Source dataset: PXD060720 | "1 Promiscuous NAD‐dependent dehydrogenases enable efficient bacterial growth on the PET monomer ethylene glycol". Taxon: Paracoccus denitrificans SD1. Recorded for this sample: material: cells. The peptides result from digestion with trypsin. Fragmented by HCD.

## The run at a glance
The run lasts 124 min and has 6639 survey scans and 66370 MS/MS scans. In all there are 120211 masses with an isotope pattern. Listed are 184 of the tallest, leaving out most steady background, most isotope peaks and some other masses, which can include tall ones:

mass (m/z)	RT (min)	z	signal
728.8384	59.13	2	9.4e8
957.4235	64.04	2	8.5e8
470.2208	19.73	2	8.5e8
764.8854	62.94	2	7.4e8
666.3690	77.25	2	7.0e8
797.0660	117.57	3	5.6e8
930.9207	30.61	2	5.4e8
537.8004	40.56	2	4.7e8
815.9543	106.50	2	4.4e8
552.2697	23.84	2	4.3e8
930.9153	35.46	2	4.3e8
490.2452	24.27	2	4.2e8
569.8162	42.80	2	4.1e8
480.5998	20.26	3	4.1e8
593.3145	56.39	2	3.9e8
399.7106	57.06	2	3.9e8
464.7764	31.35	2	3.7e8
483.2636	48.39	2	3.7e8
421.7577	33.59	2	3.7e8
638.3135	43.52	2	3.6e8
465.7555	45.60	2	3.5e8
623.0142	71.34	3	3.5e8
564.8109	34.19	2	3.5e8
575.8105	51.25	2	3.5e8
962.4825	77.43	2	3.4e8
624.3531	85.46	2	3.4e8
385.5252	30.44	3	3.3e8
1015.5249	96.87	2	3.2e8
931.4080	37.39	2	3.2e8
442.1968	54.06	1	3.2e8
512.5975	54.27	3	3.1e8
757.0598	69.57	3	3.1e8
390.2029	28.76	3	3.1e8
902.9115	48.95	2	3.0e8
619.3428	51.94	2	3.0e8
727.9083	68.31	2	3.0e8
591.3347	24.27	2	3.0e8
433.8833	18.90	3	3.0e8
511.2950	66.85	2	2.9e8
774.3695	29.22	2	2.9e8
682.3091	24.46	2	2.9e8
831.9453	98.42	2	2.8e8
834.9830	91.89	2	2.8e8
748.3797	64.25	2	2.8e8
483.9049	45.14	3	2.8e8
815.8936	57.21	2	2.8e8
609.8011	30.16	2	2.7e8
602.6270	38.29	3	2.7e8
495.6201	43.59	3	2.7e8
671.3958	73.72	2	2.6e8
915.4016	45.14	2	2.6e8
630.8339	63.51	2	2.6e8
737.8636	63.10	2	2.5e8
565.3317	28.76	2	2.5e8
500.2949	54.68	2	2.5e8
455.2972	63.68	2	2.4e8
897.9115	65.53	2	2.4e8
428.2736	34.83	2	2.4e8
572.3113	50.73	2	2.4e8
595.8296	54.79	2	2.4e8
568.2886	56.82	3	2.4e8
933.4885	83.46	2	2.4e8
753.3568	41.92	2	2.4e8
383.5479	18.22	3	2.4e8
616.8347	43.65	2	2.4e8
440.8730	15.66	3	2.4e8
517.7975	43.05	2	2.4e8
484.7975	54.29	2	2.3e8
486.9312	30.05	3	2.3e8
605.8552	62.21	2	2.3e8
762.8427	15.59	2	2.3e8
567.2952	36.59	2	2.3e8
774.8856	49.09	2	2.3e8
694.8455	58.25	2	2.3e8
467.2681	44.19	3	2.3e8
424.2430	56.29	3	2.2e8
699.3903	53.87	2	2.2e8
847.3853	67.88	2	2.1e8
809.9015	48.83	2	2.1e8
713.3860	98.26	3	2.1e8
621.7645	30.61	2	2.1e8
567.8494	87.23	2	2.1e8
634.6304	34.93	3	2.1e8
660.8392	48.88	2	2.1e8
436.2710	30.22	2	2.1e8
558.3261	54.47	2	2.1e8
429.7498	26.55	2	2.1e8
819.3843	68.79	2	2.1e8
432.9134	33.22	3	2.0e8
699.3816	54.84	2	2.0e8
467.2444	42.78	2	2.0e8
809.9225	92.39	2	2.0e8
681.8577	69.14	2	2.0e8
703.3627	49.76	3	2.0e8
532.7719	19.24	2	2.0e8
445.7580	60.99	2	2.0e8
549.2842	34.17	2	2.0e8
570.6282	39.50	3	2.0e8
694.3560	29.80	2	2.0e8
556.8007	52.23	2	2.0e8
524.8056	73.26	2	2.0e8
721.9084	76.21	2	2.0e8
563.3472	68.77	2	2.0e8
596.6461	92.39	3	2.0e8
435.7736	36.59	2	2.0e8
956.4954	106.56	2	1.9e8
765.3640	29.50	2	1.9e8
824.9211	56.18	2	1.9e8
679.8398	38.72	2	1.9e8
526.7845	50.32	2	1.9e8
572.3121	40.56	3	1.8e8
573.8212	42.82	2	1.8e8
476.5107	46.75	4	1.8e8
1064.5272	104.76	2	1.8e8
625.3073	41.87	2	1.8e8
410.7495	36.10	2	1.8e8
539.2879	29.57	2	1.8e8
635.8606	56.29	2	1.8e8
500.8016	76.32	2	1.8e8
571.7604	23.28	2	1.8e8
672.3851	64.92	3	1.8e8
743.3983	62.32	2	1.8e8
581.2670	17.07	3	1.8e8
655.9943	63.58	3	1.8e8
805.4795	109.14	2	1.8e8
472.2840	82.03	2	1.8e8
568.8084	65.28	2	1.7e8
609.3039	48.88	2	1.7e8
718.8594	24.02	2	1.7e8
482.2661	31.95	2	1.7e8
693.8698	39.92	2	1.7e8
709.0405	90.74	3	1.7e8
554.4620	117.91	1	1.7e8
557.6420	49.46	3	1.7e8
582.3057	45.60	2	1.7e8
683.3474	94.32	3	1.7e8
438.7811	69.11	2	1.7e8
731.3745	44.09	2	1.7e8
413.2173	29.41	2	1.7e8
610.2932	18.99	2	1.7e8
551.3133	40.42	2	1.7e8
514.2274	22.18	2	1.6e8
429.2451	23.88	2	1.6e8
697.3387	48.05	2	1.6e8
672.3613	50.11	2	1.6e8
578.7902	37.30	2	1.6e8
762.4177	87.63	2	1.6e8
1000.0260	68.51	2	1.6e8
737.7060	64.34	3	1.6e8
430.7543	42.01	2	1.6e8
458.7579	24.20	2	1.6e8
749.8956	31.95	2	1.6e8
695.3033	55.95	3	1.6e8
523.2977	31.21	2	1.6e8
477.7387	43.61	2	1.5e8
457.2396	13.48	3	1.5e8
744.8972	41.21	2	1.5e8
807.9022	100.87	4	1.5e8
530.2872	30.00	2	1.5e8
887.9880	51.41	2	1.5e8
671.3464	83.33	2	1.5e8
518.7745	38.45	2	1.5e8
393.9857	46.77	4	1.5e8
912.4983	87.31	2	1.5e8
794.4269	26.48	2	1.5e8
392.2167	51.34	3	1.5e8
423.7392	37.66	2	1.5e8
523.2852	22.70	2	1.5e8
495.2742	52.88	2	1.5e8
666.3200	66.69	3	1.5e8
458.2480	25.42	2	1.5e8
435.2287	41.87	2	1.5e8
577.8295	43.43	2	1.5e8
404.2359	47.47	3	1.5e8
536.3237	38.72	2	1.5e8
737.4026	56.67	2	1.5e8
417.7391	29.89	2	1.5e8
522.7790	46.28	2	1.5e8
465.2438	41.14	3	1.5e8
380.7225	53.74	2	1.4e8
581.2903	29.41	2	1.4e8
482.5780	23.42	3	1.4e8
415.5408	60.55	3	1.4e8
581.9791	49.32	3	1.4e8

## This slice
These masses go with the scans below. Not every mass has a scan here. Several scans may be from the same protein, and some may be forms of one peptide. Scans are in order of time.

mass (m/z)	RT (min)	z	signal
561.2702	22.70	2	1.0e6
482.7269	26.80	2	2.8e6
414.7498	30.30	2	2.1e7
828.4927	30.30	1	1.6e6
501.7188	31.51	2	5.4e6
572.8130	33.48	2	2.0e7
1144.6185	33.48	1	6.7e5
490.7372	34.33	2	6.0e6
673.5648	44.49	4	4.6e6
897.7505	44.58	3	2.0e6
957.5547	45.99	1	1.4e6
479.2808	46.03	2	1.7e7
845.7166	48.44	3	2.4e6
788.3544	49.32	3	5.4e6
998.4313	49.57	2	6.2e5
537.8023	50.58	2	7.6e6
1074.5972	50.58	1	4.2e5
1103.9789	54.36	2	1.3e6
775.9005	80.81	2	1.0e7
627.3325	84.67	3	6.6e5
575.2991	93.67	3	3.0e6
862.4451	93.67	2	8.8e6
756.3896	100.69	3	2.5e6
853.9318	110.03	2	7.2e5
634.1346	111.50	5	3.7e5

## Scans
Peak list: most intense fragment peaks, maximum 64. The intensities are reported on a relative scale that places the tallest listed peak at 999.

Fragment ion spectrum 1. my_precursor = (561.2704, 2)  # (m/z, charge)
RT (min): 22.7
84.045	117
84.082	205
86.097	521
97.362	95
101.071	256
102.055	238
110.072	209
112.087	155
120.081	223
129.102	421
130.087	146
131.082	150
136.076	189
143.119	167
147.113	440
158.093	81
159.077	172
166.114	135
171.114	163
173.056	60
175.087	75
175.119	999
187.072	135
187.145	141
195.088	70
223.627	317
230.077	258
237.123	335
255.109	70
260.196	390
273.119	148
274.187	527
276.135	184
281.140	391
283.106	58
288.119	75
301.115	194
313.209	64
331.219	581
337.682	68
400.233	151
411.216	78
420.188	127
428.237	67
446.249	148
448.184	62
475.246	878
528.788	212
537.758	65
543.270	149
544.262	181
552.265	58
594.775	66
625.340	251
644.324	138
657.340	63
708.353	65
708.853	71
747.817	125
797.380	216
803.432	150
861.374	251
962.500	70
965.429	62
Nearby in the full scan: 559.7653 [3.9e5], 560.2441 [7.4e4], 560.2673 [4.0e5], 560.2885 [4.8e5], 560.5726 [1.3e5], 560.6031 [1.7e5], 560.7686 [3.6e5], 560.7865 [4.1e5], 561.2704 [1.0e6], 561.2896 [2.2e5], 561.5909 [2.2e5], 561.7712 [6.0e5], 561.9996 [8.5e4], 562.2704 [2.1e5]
Possible sequences: {"GDGAFLN(+0.98)DRR": "firm"}
Matched peaks: 175.119 is y1 | 331.219 is y2 | 446.249 is y3 | 337.682 is y5^2 | 411.216 is y6^2 | 475.246 is y8^2 | 173.056 is b2 | 230.077 is b3 | 301.115 is b4 | 448.184 is b5 | 158.093 is y1-17 | 313.209 is y2-18 | 428.237 is y3-18 | 543.270 is y4-18 | 283.106 is b4-18 | 273.119 is a4 | 420.188 is a5 | 552.265 is precursor-18^2 | 276.135 is int(GAF) | 86.097 is immonium L/I | 112.087 is immonium R-17 | 120.081 is immonium F

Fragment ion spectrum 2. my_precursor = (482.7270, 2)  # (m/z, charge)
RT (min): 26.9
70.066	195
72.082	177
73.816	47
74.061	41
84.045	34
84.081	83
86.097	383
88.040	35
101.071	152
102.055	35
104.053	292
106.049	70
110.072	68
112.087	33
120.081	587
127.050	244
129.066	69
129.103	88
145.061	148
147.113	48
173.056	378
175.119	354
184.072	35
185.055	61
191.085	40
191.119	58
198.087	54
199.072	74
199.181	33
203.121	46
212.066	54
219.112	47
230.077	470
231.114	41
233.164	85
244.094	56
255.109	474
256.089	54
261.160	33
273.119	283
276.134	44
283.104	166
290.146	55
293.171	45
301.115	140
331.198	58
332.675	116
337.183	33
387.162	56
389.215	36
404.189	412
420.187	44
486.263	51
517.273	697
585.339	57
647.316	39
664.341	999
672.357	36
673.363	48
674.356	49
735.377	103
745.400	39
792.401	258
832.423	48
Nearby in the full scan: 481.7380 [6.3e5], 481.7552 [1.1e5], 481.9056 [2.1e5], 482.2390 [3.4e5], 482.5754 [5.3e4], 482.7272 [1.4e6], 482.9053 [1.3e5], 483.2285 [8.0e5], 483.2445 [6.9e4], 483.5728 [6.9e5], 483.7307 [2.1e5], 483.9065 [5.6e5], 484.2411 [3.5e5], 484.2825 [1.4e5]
Against scan 1, the neutral mass is about 157.09 Da lighter. The peaks in common include scan 1's b2, b3, b4 and y1. Shifted by that mass, divided by the ion's charge: that scan's y6^2 to 332.675 (y5^2 here).
Possible sequences: {"GDGAFLNDR": "firm"}
Matched peaks: 175.119 is y1 | 290.146 is y2 | 404.189 is y3 | 517.273 is y4 | 664.341 is y5 | 332.675 is y5^2 | 735.377 is y6 | 792.401 is y7 | 173.056 is b2 | 230.077 is b3 | 301.115 is b4 | 273.119 is y2-17 | 387.162 is y3-17 | 647.316 is y5-17 | 212.066 is b3-18 | 283.104 is b4-18 | 145.061 is a2 | 101.071 is int(GA-28) | 129.066 is int(GA) | 191.119 is int(AF-28) | 219.112 is int(AF) | 233.164 is int(FL-28) | 244.094 is int(DGA) | 261.160 is int(FL) | 276.134 is int(GAF) | 86.097 is immonium L/I | 88.040 is immonium D | 112.087 is immonium R-17 | 120.081 is immonium F

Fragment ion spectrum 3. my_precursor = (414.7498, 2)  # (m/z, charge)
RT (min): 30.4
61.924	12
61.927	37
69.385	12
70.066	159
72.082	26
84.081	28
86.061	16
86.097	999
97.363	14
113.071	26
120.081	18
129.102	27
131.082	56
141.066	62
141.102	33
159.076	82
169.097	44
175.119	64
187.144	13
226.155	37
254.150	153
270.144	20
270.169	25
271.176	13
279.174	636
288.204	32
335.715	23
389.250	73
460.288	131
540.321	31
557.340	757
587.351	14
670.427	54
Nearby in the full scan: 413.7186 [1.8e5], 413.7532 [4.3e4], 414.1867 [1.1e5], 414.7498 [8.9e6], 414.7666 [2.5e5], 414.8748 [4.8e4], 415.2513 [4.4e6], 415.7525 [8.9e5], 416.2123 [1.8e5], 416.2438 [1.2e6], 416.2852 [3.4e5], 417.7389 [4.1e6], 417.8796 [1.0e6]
Possible sequences: {"GTLPATLR": "firm"}
Matched peaks: 175.119 is y1 | 288.204 is y2 | 389.250 is y3 | 460.288 is y4 | 557.340 is y5 | 279.174 is y5^2 | 670.427 is y6 | 335.715 is y6^2 | 159.076 is b2 | 271.176 is y2-17 | 270.169 is y5-18^2 | 141.066 is b2-18 | 254.150 is b3-18 | 131.082 is a2 | 141.102 is int(PA-28) | 169.097 is int(PA) | 270.144 is int(PAT) | 70.066 is immonium P | 86.097 is immonium L/I

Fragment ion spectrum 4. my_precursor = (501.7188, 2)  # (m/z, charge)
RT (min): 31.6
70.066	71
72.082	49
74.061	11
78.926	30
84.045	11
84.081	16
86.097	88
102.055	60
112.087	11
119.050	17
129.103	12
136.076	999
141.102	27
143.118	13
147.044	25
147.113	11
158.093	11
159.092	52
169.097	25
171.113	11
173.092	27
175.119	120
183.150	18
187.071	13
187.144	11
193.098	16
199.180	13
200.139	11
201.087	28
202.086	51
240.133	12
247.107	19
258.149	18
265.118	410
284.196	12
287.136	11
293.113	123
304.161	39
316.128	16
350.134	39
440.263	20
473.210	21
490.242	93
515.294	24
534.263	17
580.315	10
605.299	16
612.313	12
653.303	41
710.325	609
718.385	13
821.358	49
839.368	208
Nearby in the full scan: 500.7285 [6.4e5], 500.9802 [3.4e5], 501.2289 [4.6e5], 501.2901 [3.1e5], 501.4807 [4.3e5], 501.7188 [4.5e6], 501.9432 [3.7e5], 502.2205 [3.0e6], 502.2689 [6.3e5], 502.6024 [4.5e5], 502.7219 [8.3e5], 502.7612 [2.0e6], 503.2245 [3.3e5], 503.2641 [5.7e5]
Possible sequences: {"YEGYWER": "firm"}
Matched peaks: 175.119 is y1 | 304.161 is y2 | 490.242 is y3 | 653.303 is y4 | 710.325 is y5 | 839.368 is y6 | 293.113 is b2 | 350.134 is b3 | 158.093 is y1-17 | 287.136 is y2-17 | 473.210 is y3-17 | 821.358 is y6-18 | 265.118 is a2 | 187.071 is int(EG) | 316.128 is int(WE) | 84.045 is immonium E-18 | 102.055 is immonium E | 112.087 is immonium R-17 | 136.076 is immonium Y | 159.092 is immonium W

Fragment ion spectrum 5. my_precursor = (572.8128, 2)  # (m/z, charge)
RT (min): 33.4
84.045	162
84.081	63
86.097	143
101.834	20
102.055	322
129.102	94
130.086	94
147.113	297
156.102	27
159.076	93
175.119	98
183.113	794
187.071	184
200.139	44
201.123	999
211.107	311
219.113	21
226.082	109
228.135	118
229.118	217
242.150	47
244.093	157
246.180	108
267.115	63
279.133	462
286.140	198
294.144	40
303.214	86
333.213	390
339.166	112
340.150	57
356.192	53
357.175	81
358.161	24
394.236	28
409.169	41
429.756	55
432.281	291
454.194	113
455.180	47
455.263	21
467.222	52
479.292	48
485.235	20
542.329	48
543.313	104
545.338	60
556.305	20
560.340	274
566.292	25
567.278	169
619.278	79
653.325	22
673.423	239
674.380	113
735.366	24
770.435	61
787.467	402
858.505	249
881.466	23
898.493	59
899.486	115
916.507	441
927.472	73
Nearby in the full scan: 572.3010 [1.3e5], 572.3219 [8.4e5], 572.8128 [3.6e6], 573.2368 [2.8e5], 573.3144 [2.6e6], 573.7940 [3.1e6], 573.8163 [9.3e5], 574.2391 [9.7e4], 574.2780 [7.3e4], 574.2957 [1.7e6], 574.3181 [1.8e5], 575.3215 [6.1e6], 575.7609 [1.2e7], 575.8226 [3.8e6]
Possible sequences: {"EVENLQVSVK": "firm"}
Matched peaks: 147.113 is y1 | 246.180 is y2 | 333.213 is y3 | 432.281 is y4 | 560.340 is y5 | 673.423 is y6 | 787.467 is y7 | 394.236 is y7^2 | 916.507 is y8 | 229.118 is b2 | 358.161 is b3 | 129.102 is y1-18 | 130.086 is y1-17 | 542.329 is y5-18 | 543.313 is y5-17 | 770.435 is y7-17 | 898.493 is y8-18 | 899.486 is y8-17 | 211.107 is b2-18 | 340.150 is b3-18 | 454.194 is b4-18 | 455.180 is b4-17 | 567.278 is b5-18 | 102.055 is a1 | 201.123 is a2 | 200.139 is int(NL-28) | 226.082 is int(EN-18) | 228.135 is int(NL) | 242.150 is int(LQ) | 244.093 is int(EN) | 339.166 is int(ENL-18) | 356.192 is int(NLQ) | 357.175 is int(ENL) | 455.263 is int(NLQV) | 485.235 is int(ENLQ) | 84.045 is immonium E-18 | 84.081 is immonium K-17 | 86.097 is immonium L/I

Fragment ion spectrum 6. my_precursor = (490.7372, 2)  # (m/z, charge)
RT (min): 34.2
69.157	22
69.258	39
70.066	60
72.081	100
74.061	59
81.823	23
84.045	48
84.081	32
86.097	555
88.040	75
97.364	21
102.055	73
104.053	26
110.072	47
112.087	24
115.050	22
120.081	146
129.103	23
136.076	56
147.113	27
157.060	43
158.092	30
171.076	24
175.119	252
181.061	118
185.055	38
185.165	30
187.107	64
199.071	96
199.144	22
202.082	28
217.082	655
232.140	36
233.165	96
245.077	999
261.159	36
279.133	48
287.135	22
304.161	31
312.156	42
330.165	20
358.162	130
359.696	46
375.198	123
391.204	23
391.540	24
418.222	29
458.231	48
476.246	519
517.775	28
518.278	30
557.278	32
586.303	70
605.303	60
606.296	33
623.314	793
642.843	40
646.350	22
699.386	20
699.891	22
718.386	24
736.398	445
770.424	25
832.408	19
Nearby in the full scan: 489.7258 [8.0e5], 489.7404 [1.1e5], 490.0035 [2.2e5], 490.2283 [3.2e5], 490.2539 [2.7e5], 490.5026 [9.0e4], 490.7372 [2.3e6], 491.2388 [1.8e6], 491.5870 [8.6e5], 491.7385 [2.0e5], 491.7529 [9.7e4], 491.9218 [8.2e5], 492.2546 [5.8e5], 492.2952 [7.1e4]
Possible sequences: {"DELFTAER": "firm"}
Matched peaks: 175.119 is y1 | 304.161 is y2 | 375.198 is y3 | 476.246 is y4 | 623.314 is y5 | 736.398 is y6 | 245.077 is b2 | 358.162 is b3 | 158.092 is y1-17 | 287.135 is y2-17 | 458.231 is y4-18 | 605.303 is y5-18 | 718.386 is y6-18 | 359.696 is y6-18^2 | 88.040 is a1 | 217.082 is a2 | 330.165 is a3 | 233.165 is int(LF-28) | 261.159 is int(LF) | 74.061 is immonium T | 84.045 is immonium E-18 | 86.097 is immonium L/I | 102.055 is immonium E | 112.087 is immonium R-17 | 120.081 is immonium F

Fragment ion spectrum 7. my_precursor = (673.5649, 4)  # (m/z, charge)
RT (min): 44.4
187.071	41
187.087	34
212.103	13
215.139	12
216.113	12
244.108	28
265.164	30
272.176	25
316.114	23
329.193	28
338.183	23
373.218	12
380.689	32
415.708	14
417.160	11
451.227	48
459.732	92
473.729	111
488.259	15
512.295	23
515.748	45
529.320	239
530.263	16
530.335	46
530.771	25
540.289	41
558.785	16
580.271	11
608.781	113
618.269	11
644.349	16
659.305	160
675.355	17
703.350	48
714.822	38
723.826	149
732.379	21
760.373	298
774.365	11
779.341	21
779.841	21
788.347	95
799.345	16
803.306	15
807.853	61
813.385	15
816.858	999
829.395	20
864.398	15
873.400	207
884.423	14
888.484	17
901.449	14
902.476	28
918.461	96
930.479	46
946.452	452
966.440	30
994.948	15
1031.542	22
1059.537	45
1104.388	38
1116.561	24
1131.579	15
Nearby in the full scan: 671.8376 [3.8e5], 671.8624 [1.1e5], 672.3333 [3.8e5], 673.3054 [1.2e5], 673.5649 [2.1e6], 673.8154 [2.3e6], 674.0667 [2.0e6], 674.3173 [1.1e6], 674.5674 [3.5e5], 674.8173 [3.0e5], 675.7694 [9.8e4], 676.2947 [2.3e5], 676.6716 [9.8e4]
Possible sequences: {"TARPNYGWIGEETGEEAGEDPTRR": "firm"}
Matched peaks: 529.320 is y4 | 265.164 is y4^2 | 644.349 is y5 | 415.708 is y7^2 | 901.449 is y8 | 451.227 is y8^2 | 515.748 is y9^2 | 580.271 is y10^2 | 608.781 is y11^2 | 659.305 is y12^2 | 723.826 is y13^2 | 788.347 is y14^2 | 816.858 is y15^2 | 873.400 is y16^2 | 966.440 is y17^2 | 994.948 is y18^2 | 329.193 is b3 | 540.289 is b5 | 703.350 is b6 | 760.373 is b7 | 380.689 is b7^2 | 946.452 is b8 | 473.729 is b8^2 | 1059.537 is b9 | 1116.561 is b10 | 558.785 is b10^2 | 512.295 is y4-17 | 813.385 is y7-17 | 884.423 is y8-17 | 714.822 is y13-18^2 | 779.341 is y14-18^2 | 779.841 is y14-17^2 | 807.853 is y15-18^2 | 864.398 is y16-18^2 | 675.355 is a6 | 732.379 is a7 | 918.461 is a8 | 1031.542 is a9 | 187.071 is int(GE) | 212.103 is int(PN) | 216.113 is int(GW-28) | 244.108 is int(GW) | 316.114 is int(GEE) | 417.160 is int(GEET) | 618.269 is int(PNYGW)

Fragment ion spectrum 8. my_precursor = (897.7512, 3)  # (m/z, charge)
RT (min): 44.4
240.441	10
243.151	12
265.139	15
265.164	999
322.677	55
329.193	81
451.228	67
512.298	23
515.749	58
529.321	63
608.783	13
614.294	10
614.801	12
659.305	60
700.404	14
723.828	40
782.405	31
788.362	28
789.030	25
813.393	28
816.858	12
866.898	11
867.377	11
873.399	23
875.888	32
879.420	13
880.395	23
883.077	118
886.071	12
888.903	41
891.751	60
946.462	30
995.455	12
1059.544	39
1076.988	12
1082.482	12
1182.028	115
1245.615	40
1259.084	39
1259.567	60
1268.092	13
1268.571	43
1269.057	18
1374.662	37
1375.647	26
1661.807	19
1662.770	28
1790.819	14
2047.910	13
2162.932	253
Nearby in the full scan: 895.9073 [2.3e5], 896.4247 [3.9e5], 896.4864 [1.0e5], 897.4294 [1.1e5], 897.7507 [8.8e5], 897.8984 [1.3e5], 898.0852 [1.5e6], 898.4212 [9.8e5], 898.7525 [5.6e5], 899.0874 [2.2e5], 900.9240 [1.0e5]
The same neutral mass as scan 7, in a different charge state and at about the same time. Recurring here: scan 7's y8^2, y9^2, y11^2, y12^2, y13^2, y14^2, y15^2 and y16^2.
Possible sequences: {"TARPNYGWIGEETGEEAGEDPTRR": "firm"}
Matched peaks: 529.321 is y4 | 265.164 is y4^2 | 322.677 is y5^2 | 451.228 is y8^2 | 515.749 is y9^2 | 608.783 is y11^2 | 659.305 is y12^2 | 723.828 is y13^2 | 788.362 is y14^2 | 816.858 is y15^2 | 873.399 is y16^2 | 1182.028 is y21^2 | 329.193 is b3 | 946.462 is b8 | 1059.544 is b9 | 1245.615 is b11 | 1374.662 is b12 | 1790.819 is b16 | 2047.910 is b19 | 2162.932 is b20 | 1259.084 is b23^2 | 512.298 is y4-17 | 813.393 is y7-17 | 614.294 is b11-18^2 | 614.801 is b11-17^2 | 891.751 is precursor-18^3

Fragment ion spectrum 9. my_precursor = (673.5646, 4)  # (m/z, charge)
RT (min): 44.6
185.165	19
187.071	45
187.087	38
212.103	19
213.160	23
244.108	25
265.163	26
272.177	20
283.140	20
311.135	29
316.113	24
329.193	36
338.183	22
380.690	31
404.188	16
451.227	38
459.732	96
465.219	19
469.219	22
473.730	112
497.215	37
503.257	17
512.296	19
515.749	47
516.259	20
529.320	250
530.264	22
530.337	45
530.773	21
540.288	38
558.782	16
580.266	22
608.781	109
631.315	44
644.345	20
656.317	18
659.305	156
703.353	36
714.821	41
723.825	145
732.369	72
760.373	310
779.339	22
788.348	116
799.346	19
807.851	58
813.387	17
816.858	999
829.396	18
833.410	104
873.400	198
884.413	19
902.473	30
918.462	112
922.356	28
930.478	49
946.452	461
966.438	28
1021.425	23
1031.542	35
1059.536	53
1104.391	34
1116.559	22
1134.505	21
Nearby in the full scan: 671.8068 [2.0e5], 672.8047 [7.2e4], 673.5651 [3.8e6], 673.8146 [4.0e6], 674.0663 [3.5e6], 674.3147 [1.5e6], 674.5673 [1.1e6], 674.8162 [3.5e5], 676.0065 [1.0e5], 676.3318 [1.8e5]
Same precursor as scan 7 and at about the same time. Recurring here: scan 7's y10^2, y11^2, y12^2, y13^2, y14^2, y15^2, y16^2 and y17^2.
Possible sequences: {"TARPNYGWIGEETGEEAGEDPTRR": "firm"}
Matched peaks: 529.320 is y4 | 265.163 is y4^2 | 644.345 is y5 | 451.227 is y8^2 | 515.749 is y9^2 | 580.266 is y10^2 | 608.781 is y11^2 | 659.305 is y12^2 | 723.825 is y13^2 | 788.348 is y14^2 | 816.858 is y15^2 | 873.400 is y16^2 | 966.438 is y17^2 | 329.193 is b3 | 540.288 is b5 | 703.353 is b6 | 760.373 is b7 | 380.690 is b7^2 | 946.452 is b8 | 473.730 is b8^2 | 1059.536 is b9 | 1116.559 is b10 | 558.782 is b10^2 | 512.296 is y4-17 | 813.387 is y7-17 | 884.413 is y8-17 | 714.821 is y13-18^2 | 779.339 is y14-18^2 | 807.851 is y15-18^2 | 465.219 is b8-17^2 | 918.462 is a8 | 1031.542 is a9 | 187.071 is int(GE) | 212.103 is int(PN) | 244.108 is int(GW) | 316.113 is int(GEE)

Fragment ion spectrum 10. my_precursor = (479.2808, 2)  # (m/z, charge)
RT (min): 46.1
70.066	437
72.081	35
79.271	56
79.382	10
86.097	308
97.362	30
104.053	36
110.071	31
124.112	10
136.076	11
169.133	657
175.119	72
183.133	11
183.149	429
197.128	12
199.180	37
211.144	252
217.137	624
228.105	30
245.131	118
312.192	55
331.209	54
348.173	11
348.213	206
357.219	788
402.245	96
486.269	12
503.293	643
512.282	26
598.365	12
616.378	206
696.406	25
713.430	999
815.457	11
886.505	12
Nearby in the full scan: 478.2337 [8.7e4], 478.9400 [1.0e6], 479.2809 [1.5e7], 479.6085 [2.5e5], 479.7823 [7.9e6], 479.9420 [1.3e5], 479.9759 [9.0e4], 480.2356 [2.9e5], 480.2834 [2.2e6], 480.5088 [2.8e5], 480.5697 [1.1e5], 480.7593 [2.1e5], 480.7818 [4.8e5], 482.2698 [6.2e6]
Possible sequences: {"LMPLTAGVR": "firm"}
Matched peaks: 175.119 is y1 | 331.209 is y3 | 402.245 is y4 | 503.293 is y5 | 616.378 is y6 | 713.430 is y7 | 357.219 is y7^2 | 245.131 is b2 | 486.269 is y5-17 | 598.365 is y6-18 | 696.406 is y7-17 | 348.213 is y7-18^2 | 217.137 is a2 | 183.149 is int(PL-28) | 211.144 is int(PL) | 312.192 is int(PLT) | 70.066 is immonium P | 72.081 is immonium V | 86.097 is immonium L/I | 104.053 is immonium M

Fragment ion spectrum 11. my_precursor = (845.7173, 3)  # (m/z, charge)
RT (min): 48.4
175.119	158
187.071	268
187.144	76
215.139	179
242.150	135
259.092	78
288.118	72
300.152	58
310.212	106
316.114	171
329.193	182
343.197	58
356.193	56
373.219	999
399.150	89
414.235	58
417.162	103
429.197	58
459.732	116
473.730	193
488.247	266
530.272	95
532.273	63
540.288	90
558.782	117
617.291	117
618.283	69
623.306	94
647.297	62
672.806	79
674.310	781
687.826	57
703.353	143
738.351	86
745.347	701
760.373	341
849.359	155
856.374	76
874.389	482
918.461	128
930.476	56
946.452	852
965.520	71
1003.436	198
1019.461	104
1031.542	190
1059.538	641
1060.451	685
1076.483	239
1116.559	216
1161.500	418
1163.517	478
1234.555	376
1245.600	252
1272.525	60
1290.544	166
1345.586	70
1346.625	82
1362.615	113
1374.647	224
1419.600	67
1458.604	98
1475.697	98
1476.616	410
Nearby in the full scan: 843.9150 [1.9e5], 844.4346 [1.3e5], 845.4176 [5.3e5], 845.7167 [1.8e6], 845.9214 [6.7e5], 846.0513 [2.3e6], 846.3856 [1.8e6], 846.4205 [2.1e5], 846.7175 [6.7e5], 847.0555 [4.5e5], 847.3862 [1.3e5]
Relative to scan 9, this peptide measures about 156.10 Da lighter. Recurring here: scan 9's b5, b6, b7, b8, b8^2, b9, b10 and b10^2. Shifted by that mass: scan 9's y4 to 373.219 (y3 here), y5 to 488.247 (y4 here).
Possible sequences: {"TARPNYGWIGEETGEEAGEDPTR": "firm"}
Matched peaks: 175.119 is y1 | 373.219 is y3 | 488.247 is y4 | 617.291 is y5 | 674.310 is y6 | 745.347 is y7 | 874.389 is y8 | 1003.436 is y9 | 1060.451 is y10 | 1161.500 is y11 | 1290.544 is y12 | 1476.616 is y14 | 329.193 is b3 | 540.288 is b5 | 703.353 is b6 | 760.373 is b7 | 946.452 is b8 | 473.730 is b8^2 | 1059.538 is b9 | 530.272 is b9^2 | 1116.559 is b10 | 558.782 is b10^2 | 1245.600 is b11 | 623.306 is b11^2 | 1374.647 is b12 | 687.826 is b12^2 | 1475.697 is b13 | 738.351 is b13^2 | 356.193 is y3-17 | 856.374 is y8-18 | 1272.525 is y12-18 | 1458.604 is y14-18 | 918.461 is a8 | 1031.542 is a9 | 187.071 is int(GE) | 259.092 is int(EE) | 288.118 is int(ETG) | 316.114 is int(GEE) | 399.150 is int(GEDP) | 417.162 is int(GEET) | 429.197 is int(IGEE)
Apparently also in the isolation window: ITIQASGGLSDDEIDR (2+), giving 215.139 is b2 | 532.273 is y4 | 647.297 is y5 | 849.359 is y7 | 1019.461 is y9 | 1076.483 is y10 | 1163.517 is y11 | 1234.555 is y12 | 1362.615 is y13

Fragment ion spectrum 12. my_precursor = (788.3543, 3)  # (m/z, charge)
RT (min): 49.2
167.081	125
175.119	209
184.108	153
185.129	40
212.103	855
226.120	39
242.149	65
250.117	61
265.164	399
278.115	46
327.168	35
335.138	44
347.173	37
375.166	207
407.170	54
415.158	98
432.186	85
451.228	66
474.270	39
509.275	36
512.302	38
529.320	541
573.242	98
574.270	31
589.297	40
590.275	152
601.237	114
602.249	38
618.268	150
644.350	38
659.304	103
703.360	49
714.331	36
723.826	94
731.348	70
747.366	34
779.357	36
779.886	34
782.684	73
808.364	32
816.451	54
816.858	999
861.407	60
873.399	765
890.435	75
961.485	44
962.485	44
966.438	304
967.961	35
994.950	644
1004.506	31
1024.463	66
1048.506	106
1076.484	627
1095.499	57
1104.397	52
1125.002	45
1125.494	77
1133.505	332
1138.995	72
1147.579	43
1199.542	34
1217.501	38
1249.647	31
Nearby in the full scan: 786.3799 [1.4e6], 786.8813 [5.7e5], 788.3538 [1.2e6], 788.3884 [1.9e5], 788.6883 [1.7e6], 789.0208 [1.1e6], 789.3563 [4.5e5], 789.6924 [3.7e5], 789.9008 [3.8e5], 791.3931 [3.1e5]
Compared with scan 9, the neutral mass is about 328.19 Da lighter. The peaks in common include scan 9's y4^2, y5, y8^2, y12^2, y13^2, y15^2, y16^2 and y17^2. Shifted by that mass: scan 9's b5 to 212.103 (b2 here), b6 to 375.166 (b3 here), b7 to 432.186 (b4 here), b8 to 618.268 (b5 here), b9 to 731.348 (b6 here).
Possible sequences: {"PNYGWIGEETGEEAGEDPTRR": "firm"}
Matched peaks: 175.119 is y1 | 529.320 is y4 | 265.164 is y4^2 | 644.350 is y5 | 451.228 is y8^2 | 659.304 is y12^2 | 723.826 is y13^2 | 816.858 is y15^2 | 873.399 is y16^2 | 966.438 is y17^2 | 994.950 is y18^2 | 1076.484 is y19^2 | 1133.505 is y20^2 | 212.103 is b2 | 375.166 is b3 | 432.186 is b4 | 618.268 is b5 | 731.348 is b6 | 415.158 is b4-17 | 601.237 is b5-17 | 184.108 is a2 | 347.173 is a3 | 590.275 is a5 | 703.360 is a6 | 782.684 is precursor-17^3 | 250.117 is int(NY-28) | 278.115 is int(NY) | 335.138 is int(NYG) | 407.170 is int(YGW)

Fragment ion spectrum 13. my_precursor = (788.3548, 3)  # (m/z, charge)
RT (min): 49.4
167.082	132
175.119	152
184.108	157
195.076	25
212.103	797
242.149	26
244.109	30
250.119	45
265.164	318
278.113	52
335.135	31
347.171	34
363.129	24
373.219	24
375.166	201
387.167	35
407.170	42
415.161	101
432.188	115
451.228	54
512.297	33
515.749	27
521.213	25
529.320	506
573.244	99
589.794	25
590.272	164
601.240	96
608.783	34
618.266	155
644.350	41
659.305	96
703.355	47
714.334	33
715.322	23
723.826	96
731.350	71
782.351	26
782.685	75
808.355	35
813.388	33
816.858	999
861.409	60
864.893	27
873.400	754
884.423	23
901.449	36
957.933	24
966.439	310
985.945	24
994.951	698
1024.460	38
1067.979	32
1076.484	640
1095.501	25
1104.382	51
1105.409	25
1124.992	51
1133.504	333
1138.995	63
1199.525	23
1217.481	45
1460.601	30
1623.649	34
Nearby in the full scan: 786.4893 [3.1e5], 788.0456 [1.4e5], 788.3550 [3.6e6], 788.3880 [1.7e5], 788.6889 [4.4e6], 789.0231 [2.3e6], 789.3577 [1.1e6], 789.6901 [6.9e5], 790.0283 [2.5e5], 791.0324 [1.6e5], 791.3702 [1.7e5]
The same precursor as scan 12 and at about the same time. Shared peaks include that scan's y12^2, y13^2, y15^2, y16^2, y17^2, y18^2, y19^2 and y20^2.
Possible sequences: {"PNYGWIGEETGEEAGEDPTRR": "firm"}
Matched peaks: 175.119 is y1 | 529.320 is y4 | 265.164 is y4^2 | 644.350 is y5 | 901.449 is y8 | 451.228 is y8^2 | 515.749 is y9^2 | 608.783 is y11^2 | 659.305 is y12^2 | 723.826 is y13^2 | 816.858 is y15^2 | 873.400 is y16^2 | 966.439 is y17^2 | 994.951 is y18^2 | 1076.484 is y19^2 | 1133.504 is y20^2 | 212.103 is b2 | 375.166 is b3 | 432.188 is b4 | 618.266 is b5 | 731.350 is b6 | 512.297 is y4-17 | 813.388 is y7-17 | 884.423 is y8-17 | 1199.525 is y11-17 | 864.893 is y16-17^2 | 957.933 is y17-17^2 | 985.945 is y18-18^2 | 1124.992 is y20-17^2 | 195.076 is b2-17 | 415.161 is b4-17 | 601.240 is b5-17 | 184.108 is a2 | 347.171 is a3 | 590.272 is a5 | 703.355 is a6 | 782.351 is precursor-18^3 | 782.685 is precursor-17^3 | 244.109 is int(GW) | 250.119 is int(NY-28) | 278.113 is int(NY) | 335.135 is int(NYG) | 407.170 is int(YGW) | 521.213 is int(NYGW)

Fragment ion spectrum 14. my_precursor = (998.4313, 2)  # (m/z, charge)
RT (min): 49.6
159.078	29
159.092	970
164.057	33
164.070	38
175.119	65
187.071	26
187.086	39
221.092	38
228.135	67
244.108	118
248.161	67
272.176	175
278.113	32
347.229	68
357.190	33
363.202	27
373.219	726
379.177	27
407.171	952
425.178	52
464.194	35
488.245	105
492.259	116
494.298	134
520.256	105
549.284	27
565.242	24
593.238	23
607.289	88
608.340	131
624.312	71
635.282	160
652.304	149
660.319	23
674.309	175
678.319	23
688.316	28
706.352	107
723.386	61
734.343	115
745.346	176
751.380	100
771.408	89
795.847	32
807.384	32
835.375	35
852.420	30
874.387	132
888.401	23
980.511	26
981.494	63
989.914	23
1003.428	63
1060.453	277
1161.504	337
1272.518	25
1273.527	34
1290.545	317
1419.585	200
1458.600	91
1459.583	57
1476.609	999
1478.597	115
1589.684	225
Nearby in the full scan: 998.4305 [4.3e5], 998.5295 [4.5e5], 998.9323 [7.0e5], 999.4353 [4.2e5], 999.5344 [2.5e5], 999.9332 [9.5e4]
Relative to scan 11, this peptide measures about 539.28 Da lighter. Recurring here: that scan's y6, y7, y8, y9, y10, y11, y12 and y14. Shifted by that mass: scan 11's b7 to 221.092 (b2 here), b8 to 407.171 (b3 here), b9 to 520.256 (b4 here).
Possible sequences: {"YGWIGEETGEEAGEDPTR": "firm"}
Matched peaks: 175.119 is y1 | 373.219 is y3 | 488.245 is y4 | 674.309 is y6 | 745.346 is y7 | 874.387 is y8 | 1003.428 is y9 | 1060.453 is y10 | 1161.504 is y11 | 1290.545 is y12 | 1419.585 is y13 | 1476.609 is y14 | 1589.684 is y15 | 221.092 is b2 | 407.171 is b3 | 520.256 is b4 | 1273.527 is y12-17 | 1458.600 is y14-18 | 1459.583 is y14-17 | 688.316 is b6-18 | 379.177 is a3 | 492.259 is a4 | 989.914 is precursor-17^2 | 159.078 is int(TG) | 187.071 is int(GE) | 244.108 is int(GW) | 357.190 is int(GWI) | 159.092 is immonium W

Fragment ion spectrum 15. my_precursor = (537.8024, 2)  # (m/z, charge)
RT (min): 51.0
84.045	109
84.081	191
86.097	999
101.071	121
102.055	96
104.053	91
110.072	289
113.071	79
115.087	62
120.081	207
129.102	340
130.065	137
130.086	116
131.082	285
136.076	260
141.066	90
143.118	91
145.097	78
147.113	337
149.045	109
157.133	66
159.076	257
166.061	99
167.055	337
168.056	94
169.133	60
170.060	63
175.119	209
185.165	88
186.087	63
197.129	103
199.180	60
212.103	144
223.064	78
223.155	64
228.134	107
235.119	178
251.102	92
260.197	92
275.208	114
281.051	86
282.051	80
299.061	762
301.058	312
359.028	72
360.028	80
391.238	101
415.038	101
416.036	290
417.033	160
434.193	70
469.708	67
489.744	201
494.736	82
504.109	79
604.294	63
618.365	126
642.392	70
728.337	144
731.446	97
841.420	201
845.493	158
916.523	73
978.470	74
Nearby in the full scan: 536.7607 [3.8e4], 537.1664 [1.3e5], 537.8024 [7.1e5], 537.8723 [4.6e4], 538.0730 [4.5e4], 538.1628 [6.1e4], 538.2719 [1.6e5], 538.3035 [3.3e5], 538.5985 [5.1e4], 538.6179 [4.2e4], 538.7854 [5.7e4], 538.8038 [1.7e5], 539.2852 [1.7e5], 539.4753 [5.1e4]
Possible sequences: {"ASANLNIMIK": "firm"}
Matched peaks: 147.113 is y1 | 260.197 is y2 | 391.238 is y3 | 618.365 is y5 | 731.446 is y6 | 845.493 is y7 | 916.523 is y8 | 159.076 is b2 | 129.102 is y1-18 | 130.086 is y1-17 | 141.066 is b2-18 | 212.103 is b3-18 | 131.082 is a2 | 84.081 is immonium K-17 | 86.097 is immonium L/I | 104.053 is immonium M

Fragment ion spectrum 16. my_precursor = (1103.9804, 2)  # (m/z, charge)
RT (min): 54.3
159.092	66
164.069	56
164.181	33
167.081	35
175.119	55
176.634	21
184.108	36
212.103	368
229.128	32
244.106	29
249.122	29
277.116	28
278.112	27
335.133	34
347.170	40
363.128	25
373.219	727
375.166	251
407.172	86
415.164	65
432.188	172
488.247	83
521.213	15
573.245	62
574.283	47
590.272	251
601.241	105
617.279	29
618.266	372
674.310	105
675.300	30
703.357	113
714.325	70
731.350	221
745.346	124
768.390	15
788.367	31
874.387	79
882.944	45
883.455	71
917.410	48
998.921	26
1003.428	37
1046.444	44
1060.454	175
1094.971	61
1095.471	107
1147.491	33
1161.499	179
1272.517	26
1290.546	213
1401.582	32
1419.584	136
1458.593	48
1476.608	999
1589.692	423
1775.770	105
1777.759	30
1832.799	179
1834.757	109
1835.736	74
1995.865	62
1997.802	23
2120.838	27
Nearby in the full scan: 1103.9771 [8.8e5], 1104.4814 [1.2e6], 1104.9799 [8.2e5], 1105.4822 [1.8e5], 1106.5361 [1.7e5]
Compared with scan 12, this peptide measures about 156.09 Da lighter. The peaks in common include scan 12's b2, b3, b4, b5, b6 and y1. Moved by the same mass: that scan's y4 to 373.219 (y3 here), y5 to 488.247 (y4 here).
Possible sequences: {"PNYGWIGEETGEEAGEDPTR": "firm"}
Matched peaks: 175.119 is y1 | 373.219 is y3 | 488.247 is y4 | 674.310 is y6 | 745.346 is y7 | 874.387 is y8 | 1003.428 is y9 | 1060.454 is y10 | 1161.499 is y11 | 1290.546 is y12 | 1419.584 is y13 | 1476.608 is y14 | 1589.692 is y15 | 1775.770 is y16 | 1832.799 is y17 | 1995.865 is y18 | 212.103 is b2 | 375.166 is b3 | 432.188 is b4 | 618.266 is b5 | 731.350 is b6 | 788.367 is b7 | 917.410 is b8 | 1401.582 is y13-18 | 1458.593 is y14-18 | 415.164 is b4-17 | 601.241 is b5-17 | 714.325 is b6-17 | 184.108 is a2 | 347.170 is a3 | 590.272 is a5 | 703.357 is a6 | 1094.971 is precursor-18^2 | 1095.471 is precursor-17^2 | 244.106 is int(GW) | 278.112 is int(NY) | 335.133 is int(NYG) | 407.172 is int(YGW) | 521.213 is int(NYGW) | 159.092 is immonium W

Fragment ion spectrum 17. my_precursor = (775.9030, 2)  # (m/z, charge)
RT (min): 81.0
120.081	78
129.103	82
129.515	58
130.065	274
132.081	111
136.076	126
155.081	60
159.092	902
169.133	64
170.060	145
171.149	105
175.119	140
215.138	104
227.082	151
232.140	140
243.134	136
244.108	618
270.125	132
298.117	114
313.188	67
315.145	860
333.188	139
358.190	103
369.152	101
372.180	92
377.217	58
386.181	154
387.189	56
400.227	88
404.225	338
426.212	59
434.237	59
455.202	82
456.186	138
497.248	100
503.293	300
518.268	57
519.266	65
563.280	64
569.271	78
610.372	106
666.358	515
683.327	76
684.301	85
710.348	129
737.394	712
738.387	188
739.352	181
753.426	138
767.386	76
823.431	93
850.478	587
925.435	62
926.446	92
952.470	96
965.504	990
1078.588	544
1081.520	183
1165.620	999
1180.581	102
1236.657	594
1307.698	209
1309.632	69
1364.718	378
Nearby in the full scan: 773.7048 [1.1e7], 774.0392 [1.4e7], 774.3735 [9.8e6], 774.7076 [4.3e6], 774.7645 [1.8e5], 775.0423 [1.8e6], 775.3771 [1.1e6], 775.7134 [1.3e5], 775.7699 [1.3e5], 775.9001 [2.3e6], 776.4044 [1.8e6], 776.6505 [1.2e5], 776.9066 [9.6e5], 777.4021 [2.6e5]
Possible sequences: {"WGAASLDLAYVATGR": "firm"}
Matched peaks: 175.119 is y1 | 232.140 is y2 | 333.188 is y3 | 404.225 is y4 | 503.293 is y5 | 666.358 is y6 | 737.394 is y7 | 850.478 is y8 | 965.504 is y9 | 1078.588 is y10 | 1165.620 is y11 | 1236.657 is y12 | 1307.698 is y13 | 1364.718 is y14 | 244.108 is b2 | 315.145 is b3 | 386.181 is b4 | 455.202 is b5-18 | 358.190 is a4 | 767.386 is precursor-17^2 | 387.189 is int(ASLD) | 136.076 is immonium Y | 159.092 is immonium W

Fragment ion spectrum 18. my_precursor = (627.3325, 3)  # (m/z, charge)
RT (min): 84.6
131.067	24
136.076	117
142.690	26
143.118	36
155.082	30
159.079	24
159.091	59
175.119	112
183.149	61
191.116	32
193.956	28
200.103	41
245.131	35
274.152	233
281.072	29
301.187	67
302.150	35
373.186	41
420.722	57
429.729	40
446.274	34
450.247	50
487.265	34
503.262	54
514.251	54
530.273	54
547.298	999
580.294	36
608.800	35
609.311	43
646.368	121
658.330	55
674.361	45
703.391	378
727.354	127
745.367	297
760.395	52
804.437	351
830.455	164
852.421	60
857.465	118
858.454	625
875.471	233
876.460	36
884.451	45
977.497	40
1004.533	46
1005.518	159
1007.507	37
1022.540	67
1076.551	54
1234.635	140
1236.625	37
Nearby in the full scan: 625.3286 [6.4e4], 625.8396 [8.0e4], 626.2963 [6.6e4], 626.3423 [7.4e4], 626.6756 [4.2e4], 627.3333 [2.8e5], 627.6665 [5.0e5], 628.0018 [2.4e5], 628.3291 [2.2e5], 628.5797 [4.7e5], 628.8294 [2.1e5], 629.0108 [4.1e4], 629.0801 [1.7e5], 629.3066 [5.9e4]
Possible sequences: {"RQMIESIFATGVPFAGR": "firm"}
Matched peaks: 175.119 is y1 | 450.247 is y4 | 547.298 is y5 | 274.152 is y5^2 | 646.368 is y6 | 703.391 is y7 | 804.437 is y8 | 875.471 is y9 | 1022.540 is y10 | 658.330 is b5 | 745.367 is b6 | 373.186 is b6^2 | 858.454 is b7 | 429.729 is b7^2 | 1005.518 is b8 | 503.262 is b8^2 | 1076.551 is b9 | 1234.635 is b11 | 530.273 is y5-17 | 857.465 is y9-18 | 1004.533 is y10-18 | 727.354 is b6-18 | 420.722 is b7-18^2 | 580.294 is b10-18^2 | 830.455 is a7 | 245.131 is int(MI)

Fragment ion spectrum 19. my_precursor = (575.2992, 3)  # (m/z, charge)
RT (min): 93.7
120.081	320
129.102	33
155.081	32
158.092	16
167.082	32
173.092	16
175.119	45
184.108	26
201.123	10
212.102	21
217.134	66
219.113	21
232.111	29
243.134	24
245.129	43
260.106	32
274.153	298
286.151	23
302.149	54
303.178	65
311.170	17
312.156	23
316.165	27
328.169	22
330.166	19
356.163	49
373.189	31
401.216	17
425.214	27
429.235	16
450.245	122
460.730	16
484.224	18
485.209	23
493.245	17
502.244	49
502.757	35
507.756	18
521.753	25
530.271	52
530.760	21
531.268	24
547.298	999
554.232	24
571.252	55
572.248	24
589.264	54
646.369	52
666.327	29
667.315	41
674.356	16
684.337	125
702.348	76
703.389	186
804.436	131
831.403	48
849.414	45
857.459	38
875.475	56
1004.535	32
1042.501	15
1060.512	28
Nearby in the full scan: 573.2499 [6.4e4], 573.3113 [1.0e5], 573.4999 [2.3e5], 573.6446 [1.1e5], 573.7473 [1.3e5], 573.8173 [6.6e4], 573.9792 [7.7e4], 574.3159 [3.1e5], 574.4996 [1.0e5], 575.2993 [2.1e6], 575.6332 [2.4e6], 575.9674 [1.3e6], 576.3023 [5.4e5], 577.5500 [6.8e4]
Compared with scan 18, the neutral mass is about 156.10 Da lighter. Recurring here: that scan's y1, y4, y5, y5^2, y6, y7, y8 and y9. Moved by the same mass: that scan's b6 to 589.264 (b5 here), b7 to 702.348 (b6 here), b8 to 849.414 (b7 here).
Possible sequences: {"QMIESIFATGVPFAGR": "firm"}
Matched peaks: 175.119 is y1 | 303.178 is y3 | 450.245 is y4 | 547.298 is y5 | 274.153 is y5^2 | 646.369 is y6 | 703.389 is y7 | 804.436 is y8 | 875.475 is y9 | 260.106 is b2 | 373.189 is b3 | 589.264 is b5 | 702.348 is b6 | 849.414 is b7 | 158.092 is y1-17 | 286.151 is y3-17 | 530.271 is y5-17 | 857.459 is y9-18 | 429.235 is y9-18^2 | 1004.535 is y10-18 | 356.163 is b3-17 | 484.224 is b4-18 | 485.209 is b4-17 | 571.252 is b5-18 | 684.337 is b6-18 | 831.403 is b7-18 | 1060.512 is b10-18 | 232.111 is a2 | 674.356 is a6 | 155.081 is int(AT-18) | 173.092 is int(AT) | 201.123 is int(SI) | 217.134 is int(PF-28) | 219.113 is int(FA) | 243.134 is int(IE) | 245.129 is int(PF) | 312.156 is int(IES-18) | 316.165 is int(PFA) | 330.166 is int(IES) | 401.216 is int(GVPF) | 120.081 is immonium F

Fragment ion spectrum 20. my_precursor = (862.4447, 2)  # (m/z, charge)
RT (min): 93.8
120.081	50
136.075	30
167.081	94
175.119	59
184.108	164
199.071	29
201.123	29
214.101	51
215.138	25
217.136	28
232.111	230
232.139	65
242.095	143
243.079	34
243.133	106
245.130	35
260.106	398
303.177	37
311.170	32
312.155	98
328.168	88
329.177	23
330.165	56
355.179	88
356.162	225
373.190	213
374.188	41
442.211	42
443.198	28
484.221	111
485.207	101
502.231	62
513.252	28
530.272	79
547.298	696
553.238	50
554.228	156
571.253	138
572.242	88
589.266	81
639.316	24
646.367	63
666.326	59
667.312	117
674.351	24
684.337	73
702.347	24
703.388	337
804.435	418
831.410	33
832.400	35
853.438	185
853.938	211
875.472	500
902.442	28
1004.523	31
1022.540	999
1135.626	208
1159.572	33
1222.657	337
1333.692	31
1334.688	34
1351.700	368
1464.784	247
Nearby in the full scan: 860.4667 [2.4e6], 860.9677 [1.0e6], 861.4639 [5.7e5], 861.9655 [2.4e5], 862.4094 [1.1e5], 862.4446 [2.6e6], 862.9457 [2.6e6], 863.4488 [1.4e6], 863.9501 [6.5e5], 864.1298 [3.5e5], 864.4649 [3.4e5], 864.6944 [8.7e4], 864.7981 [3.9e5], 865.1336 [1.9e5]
Same neutral mass as scan 19, in a different charge state and at about the same time. The peaks in common include scan 19's b6, y1, y3, y5, y6, y7, y8 and y9.
Possible sequences: {"QMIESIFATGVPFAGR": "firm"}
Matched peaks: 175.119 is y1 | 232.139 is y2 | 303.177 is y3 | 547.298 is y5 | 646.367 is y6 | 703.388 is y7 | 804.435 is y8 | 875.472 is y9 | 1022.540 is y10 | 1135.626 is y11 | 1222.657 is y12 | 1351.700 is y13 | 1464.784 is y14 | 260.106 is b2 | 373.190 is b3 | 502.231 is b4 | 589.266 is b5 | 702.347 is b6 | 530.272 is y5-17 | 1004.523 is y10-18 | 1333.692 is y13-18 | 242.095 is b2-18 | 243.079 is b2-17 | 355.179 is b3-18 | 356.162 is b3-17 | 484.221 is b4-18 | 485.207 is b4-17 | 571.253 is b5-18 | 572.242 is b5-17 | 684.337 is b6-18 | 831.410 is b7-18 | 902.442 is b8-18 | 1159.572 is b11-18 | 232.111 is a2 | 674.351 is a6 | 853.438 is precursor-18^2 | 853.938 is precursor-17^2 | 201.123 is int(SI) | 215.138 is int(IE-28) | 217.136 is int(MI-28) | 243.133 is int(IE) | 245.130 is int(MI) | 312.155 is int(IES-18) | 330.165 is int(IES) | 120.081 is immonium F | 1334.688 is y13-18 13C

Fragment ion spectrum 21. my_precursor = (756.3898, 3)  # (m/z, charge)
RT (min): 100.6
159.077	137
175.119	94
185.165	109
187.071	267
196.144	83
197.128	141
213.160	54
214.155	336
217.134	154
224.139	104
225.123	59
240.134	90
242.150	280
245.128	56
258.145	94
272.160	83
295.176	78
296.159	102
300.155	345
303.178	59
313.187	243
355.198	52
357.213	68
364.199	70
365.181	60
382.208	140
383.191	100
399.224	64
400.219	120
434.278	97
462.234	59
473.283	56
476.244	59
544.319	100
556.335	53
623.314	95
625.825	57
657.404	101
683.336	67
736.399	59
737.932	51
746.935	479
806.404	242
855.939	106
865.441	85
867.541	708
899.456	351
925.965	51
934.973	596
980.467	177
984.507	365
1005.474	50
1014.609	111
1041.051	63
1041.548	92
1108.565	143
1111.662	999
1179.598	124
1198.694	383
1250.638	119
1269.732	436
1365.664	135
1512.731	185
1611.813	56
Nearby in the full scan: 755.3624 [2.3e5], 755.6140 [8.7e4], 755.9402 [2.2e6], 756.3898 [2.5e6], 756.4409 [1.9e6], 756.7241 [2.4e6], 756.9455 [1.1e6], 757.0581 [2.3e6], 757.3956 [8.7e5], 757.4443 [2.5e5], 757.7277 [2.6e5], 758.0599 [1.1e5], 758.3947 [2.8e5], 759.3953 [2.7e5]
Against scan 6, this peptide measures about 1286.69 Da heavier. Shared peaks include that scan's y1, y4, y5 and y6.
Possible sequences: {"GEIVASVVFDAAKDELFTAER": "firm"}
Matched peaks: 175.119 is y1 | 476.244 is y4 | 623.314 is y5 | 736.399 is y6 | 865.441 is y7 | 980.467 is y8 | 1108.565 is y9 | 1179.598 is y10 | 1250.638 is y11 | 625.825 is y11^2 | 1365.664 is y12 | 683.336 is y12^2 | 1512.731 is y13 | 1611.813 is y14 | 806.404 is y14^2 | 855.939 is y15^2 | 899.456 is y16^2 | 934.973 is y17^2 | 984.507 is y18^2 | 1041.051 is y19^2 | 187.071 is b2 | 300.155 is b3 | 399.224 is b4 | 925.965 is y17-18^2 | 159.077 is a2 | 272.160 is a3 | 240.134 is int(VAS-18) | 258.145 is int(VAS) | 357.213 is int(VASV) | 1041.548 is y19^2 13C
Apparently also in the isolation window: QLASPFPLLAAVGAR (2+), giving 242.150 is b2 | 303.178 is y3 | 313.187 is b3 | 400.219 is b4 | 473.283 is y5 | 544.319 is y6 | 657.404 is y7 | 867.541 is y9 | 1014.609 is y10 | 1111.662 is y11 | 1198.694 is y12 | 1269.732 is y13

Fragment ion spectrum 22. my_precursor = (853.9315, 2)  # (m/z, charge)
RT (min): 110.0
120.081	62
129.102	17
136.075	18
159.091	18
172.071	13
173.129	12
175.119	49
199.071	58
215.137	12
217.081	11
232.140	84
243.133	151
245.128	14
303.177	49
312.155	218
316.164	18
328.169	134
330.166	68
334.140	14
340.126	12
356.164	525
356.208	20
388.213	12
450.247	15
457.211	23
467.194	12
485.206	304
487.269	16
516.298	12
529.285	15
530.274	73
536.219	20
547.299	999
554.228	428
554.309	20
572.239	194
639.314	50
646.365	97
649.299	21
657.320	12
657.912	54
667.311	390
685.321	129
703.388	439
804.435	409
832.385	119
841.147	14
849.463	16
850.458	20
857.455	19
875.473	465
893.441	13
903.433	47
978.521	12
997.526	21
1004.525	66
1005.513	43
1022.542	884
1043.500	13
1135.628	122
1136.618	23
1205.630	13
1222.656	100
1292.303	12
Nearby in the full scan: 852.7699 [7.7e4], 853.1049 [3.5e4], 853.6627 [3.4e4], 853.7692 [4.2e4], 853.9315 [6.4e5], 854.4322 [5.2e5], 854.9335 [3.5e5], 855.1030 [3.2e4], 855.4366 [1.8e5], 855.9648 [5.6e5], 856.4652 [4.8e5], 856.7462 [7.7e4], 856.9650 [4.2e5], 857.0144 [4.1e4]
Relative to scan 20, the neutral mass is about 17.03 Da lighter. Shared peaks include that scan's y5, y6, y7, y8, y9, y10, y11 and y12. Moved by the same mass: scan 20's b3 to 356.164, b4 to 485.206, b5 to 572.239, b6 to 685.321.
Possible sequences: {"(-17.03)-QMIESIFATGVPFAGR": "firm"}
Matched peaks: 175.119 is y1 | 232.140 is y2 | 303.177 is y3 | 450.247 is y4 | 547.299 is y5 | 646.365 is y6 | 703.388 is y7 | 804.435 is y8 | 875.473 is y9 | 1022.542 is y10 | 1135.628 is y11 | 1222.656 is y12 | 356.164 is b3 | 485.206 is b4 | 572.239 is b5 | 685.321 is b6 | 832.385 is b7 | 903.433 is b8 | 530.274 is y5-17 | 857.455 is y9-18 | 1004.525 is y10-18 | 1005.513 is y10-17 | 1205.630 is y12-17 | 467.194 is b4-18 | 554.228 is b5-18 | 667.311 is b6-18 | 328.169 is a3 | 457.211 is a4 | 199.071 is int(ES-18) | 215.137 is int(IE-28) | 217.081 is int(ES) | 243.133 is int(IE) | 245.128 is int(PF) | 312.155 is int(IES-18) | 316.164 is int(PFA) | 330.166 is int(IES) | 120.081 is immonium F

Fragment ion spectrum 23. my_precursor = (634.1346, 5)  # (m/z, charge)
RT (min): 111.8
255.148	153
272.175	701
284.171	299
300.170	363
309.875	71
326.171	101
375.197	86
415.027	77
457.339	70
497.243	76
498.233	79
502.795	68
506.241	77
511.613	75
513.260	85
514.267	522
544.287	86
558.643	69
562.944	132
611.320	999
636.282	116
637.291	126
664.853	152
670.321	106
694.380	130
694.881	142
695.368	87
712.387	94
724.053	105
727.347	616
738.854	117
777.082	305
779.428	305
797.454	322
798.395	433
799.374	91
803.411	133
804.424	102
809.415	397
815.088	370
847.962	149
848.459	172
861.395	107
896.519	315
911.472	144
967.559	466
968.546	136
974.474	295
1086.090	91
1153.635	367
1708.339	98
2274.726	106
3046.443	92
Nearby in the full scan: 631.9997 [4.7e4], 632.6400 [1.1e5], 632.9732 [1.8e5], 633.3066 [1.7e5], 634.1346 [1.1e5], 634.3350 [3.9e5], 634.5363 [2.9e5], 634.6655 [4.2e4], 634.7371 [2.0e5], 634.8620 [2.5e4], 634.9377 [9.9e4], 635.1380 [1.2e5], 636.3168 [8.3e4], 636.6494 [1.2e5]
Possible sequences: {"WIVDPLDGTTNFLHGLPHWAVSIALEHK": "good"}
Matched peaks: 284.171 is y2 | 797.454 is y7 | 896.519 is y8 | 967.559 is y9 | 1153.635 is y10 | 694.380 is y12^2 | 779.428 is y14^2 | 847.962 is y15^2 | 724.053 is y19^3 | 815.088 is y22^3 | 300.170 is b2 | 514.267 is b4 | 611.320 is b5 | 272.175 is a2 | 326.171 is int(DPL) | 694.881 is y12^2 13C | 848.459 is y15^2 13C

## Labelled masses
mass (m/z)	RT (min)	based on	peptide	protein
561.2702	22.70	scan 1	GDGAFLN(+0.98)DRR	Inositol-1-monophosphatase (A1AZX5)
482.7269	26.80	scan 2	GDGAFLNDR	Inositol-1-monophosphatase (A1AZX5)
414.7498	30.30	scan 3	GTLPATLR	Inositol-1-monophosphatase (A1AZX5)
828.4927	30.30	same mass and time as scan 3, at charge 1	GTLPATLR	Inositol-1-monophosphatase (A1AZX5)
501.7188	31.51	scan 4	YEGYWER	Inositol-1-monophosphatase (A1AZX5)
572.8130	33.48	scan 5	EVENLQVSVK	Inositol-1-monophosphatase (A1AZX5)
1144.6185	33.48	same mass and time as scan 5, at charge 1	EVENLQVSVK	Inositol-1-monophosphatase (A1AZX5)
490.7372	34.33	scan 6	DELFTAER	Inositol-1-monophosphatase (A1AZX5)
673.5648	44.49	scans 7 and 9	TARPNYGWIGEETGEEAGEDPTRR	Inositol-1-monophosphatase (A1AZX5)
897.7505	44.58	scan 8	TARPNYGWIGEETGEEAGEDPTRR	Inositol-1-monophosphatase (A1AZX5)
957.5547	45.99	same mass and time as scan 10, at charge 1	LMPLTAGVR	Inositol-1-monophosphatase (A1AZX5)
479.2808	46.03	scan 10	LMPLTAGVR	Inositol-1-monophosphatase (A1AZX5)
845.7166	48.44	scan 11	TARPNYGWIGEETGEEAGEDPTR	Inositol-1-monophosphatase (A1AZX5)
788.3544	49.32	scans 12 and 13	PNYGWIGEETGEEAGEDPTRR	Inositol-1-monophosphatase (A1AZX5)
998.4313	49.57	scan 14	YGWIGEETGEEAGEDPTR	Inositol-1-monophosphatase (A1AZX5)
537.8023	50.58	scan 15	ASANLNIMIK	Inositol-1-monophosphatase (A1AZX5)
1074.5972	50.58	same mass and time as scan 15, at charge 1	ASANLNIMIK	Inositol-1-monophosphatase (A1AZX5)
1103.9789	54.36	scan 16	PNYGWIGEETGEEAGEDPTR	Inositol-1-monophosphatase (A1AZX5)
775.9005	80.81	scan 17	WGAASLDLAYVATGR	Inositol-1-monophosphatase (A1AZX5)
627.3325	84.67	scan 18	RQMIESIFATGVPFAGR	Inositol-1-monophosphatase (A1AZX5)
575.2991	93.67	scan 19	QMIESIFATGVPFAGR	Inositol-1-monophosphatase (A1AZX5)
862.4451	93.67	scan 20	QMIESIFATGVPFAGR	Inositol-1-monophosphatase (A1AZX5)
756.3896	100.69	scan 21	GEIVASVVFDAAKDELFTAER	Inositol-1-monophosphatase (A1AZX5)
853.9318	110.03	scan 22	(-17.03)-QMIESIFATGVPFAGR	Inositol-1-monophosphatase (A1AZX5)
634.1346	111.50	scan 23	WIVDPLDGTTNFLHGLPHWAVSIALEHK	Inositol-1-monophosphatase (A1AZX5)

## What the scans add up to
- Scans 1, 2, 3, 4, 5, 6, 7, 8, 9, 10, 11, 12, 13, 14, 15, 16, 17, 18, 19, 20, 21, 22 and 23: 18 peptides of Inositol-1-monophosphatase (Pden_0707, A1AZX5). These scans cover residues 2-11, 26-35, 58-140, 147-171, 176-184 and 186-207 of its 262 residues.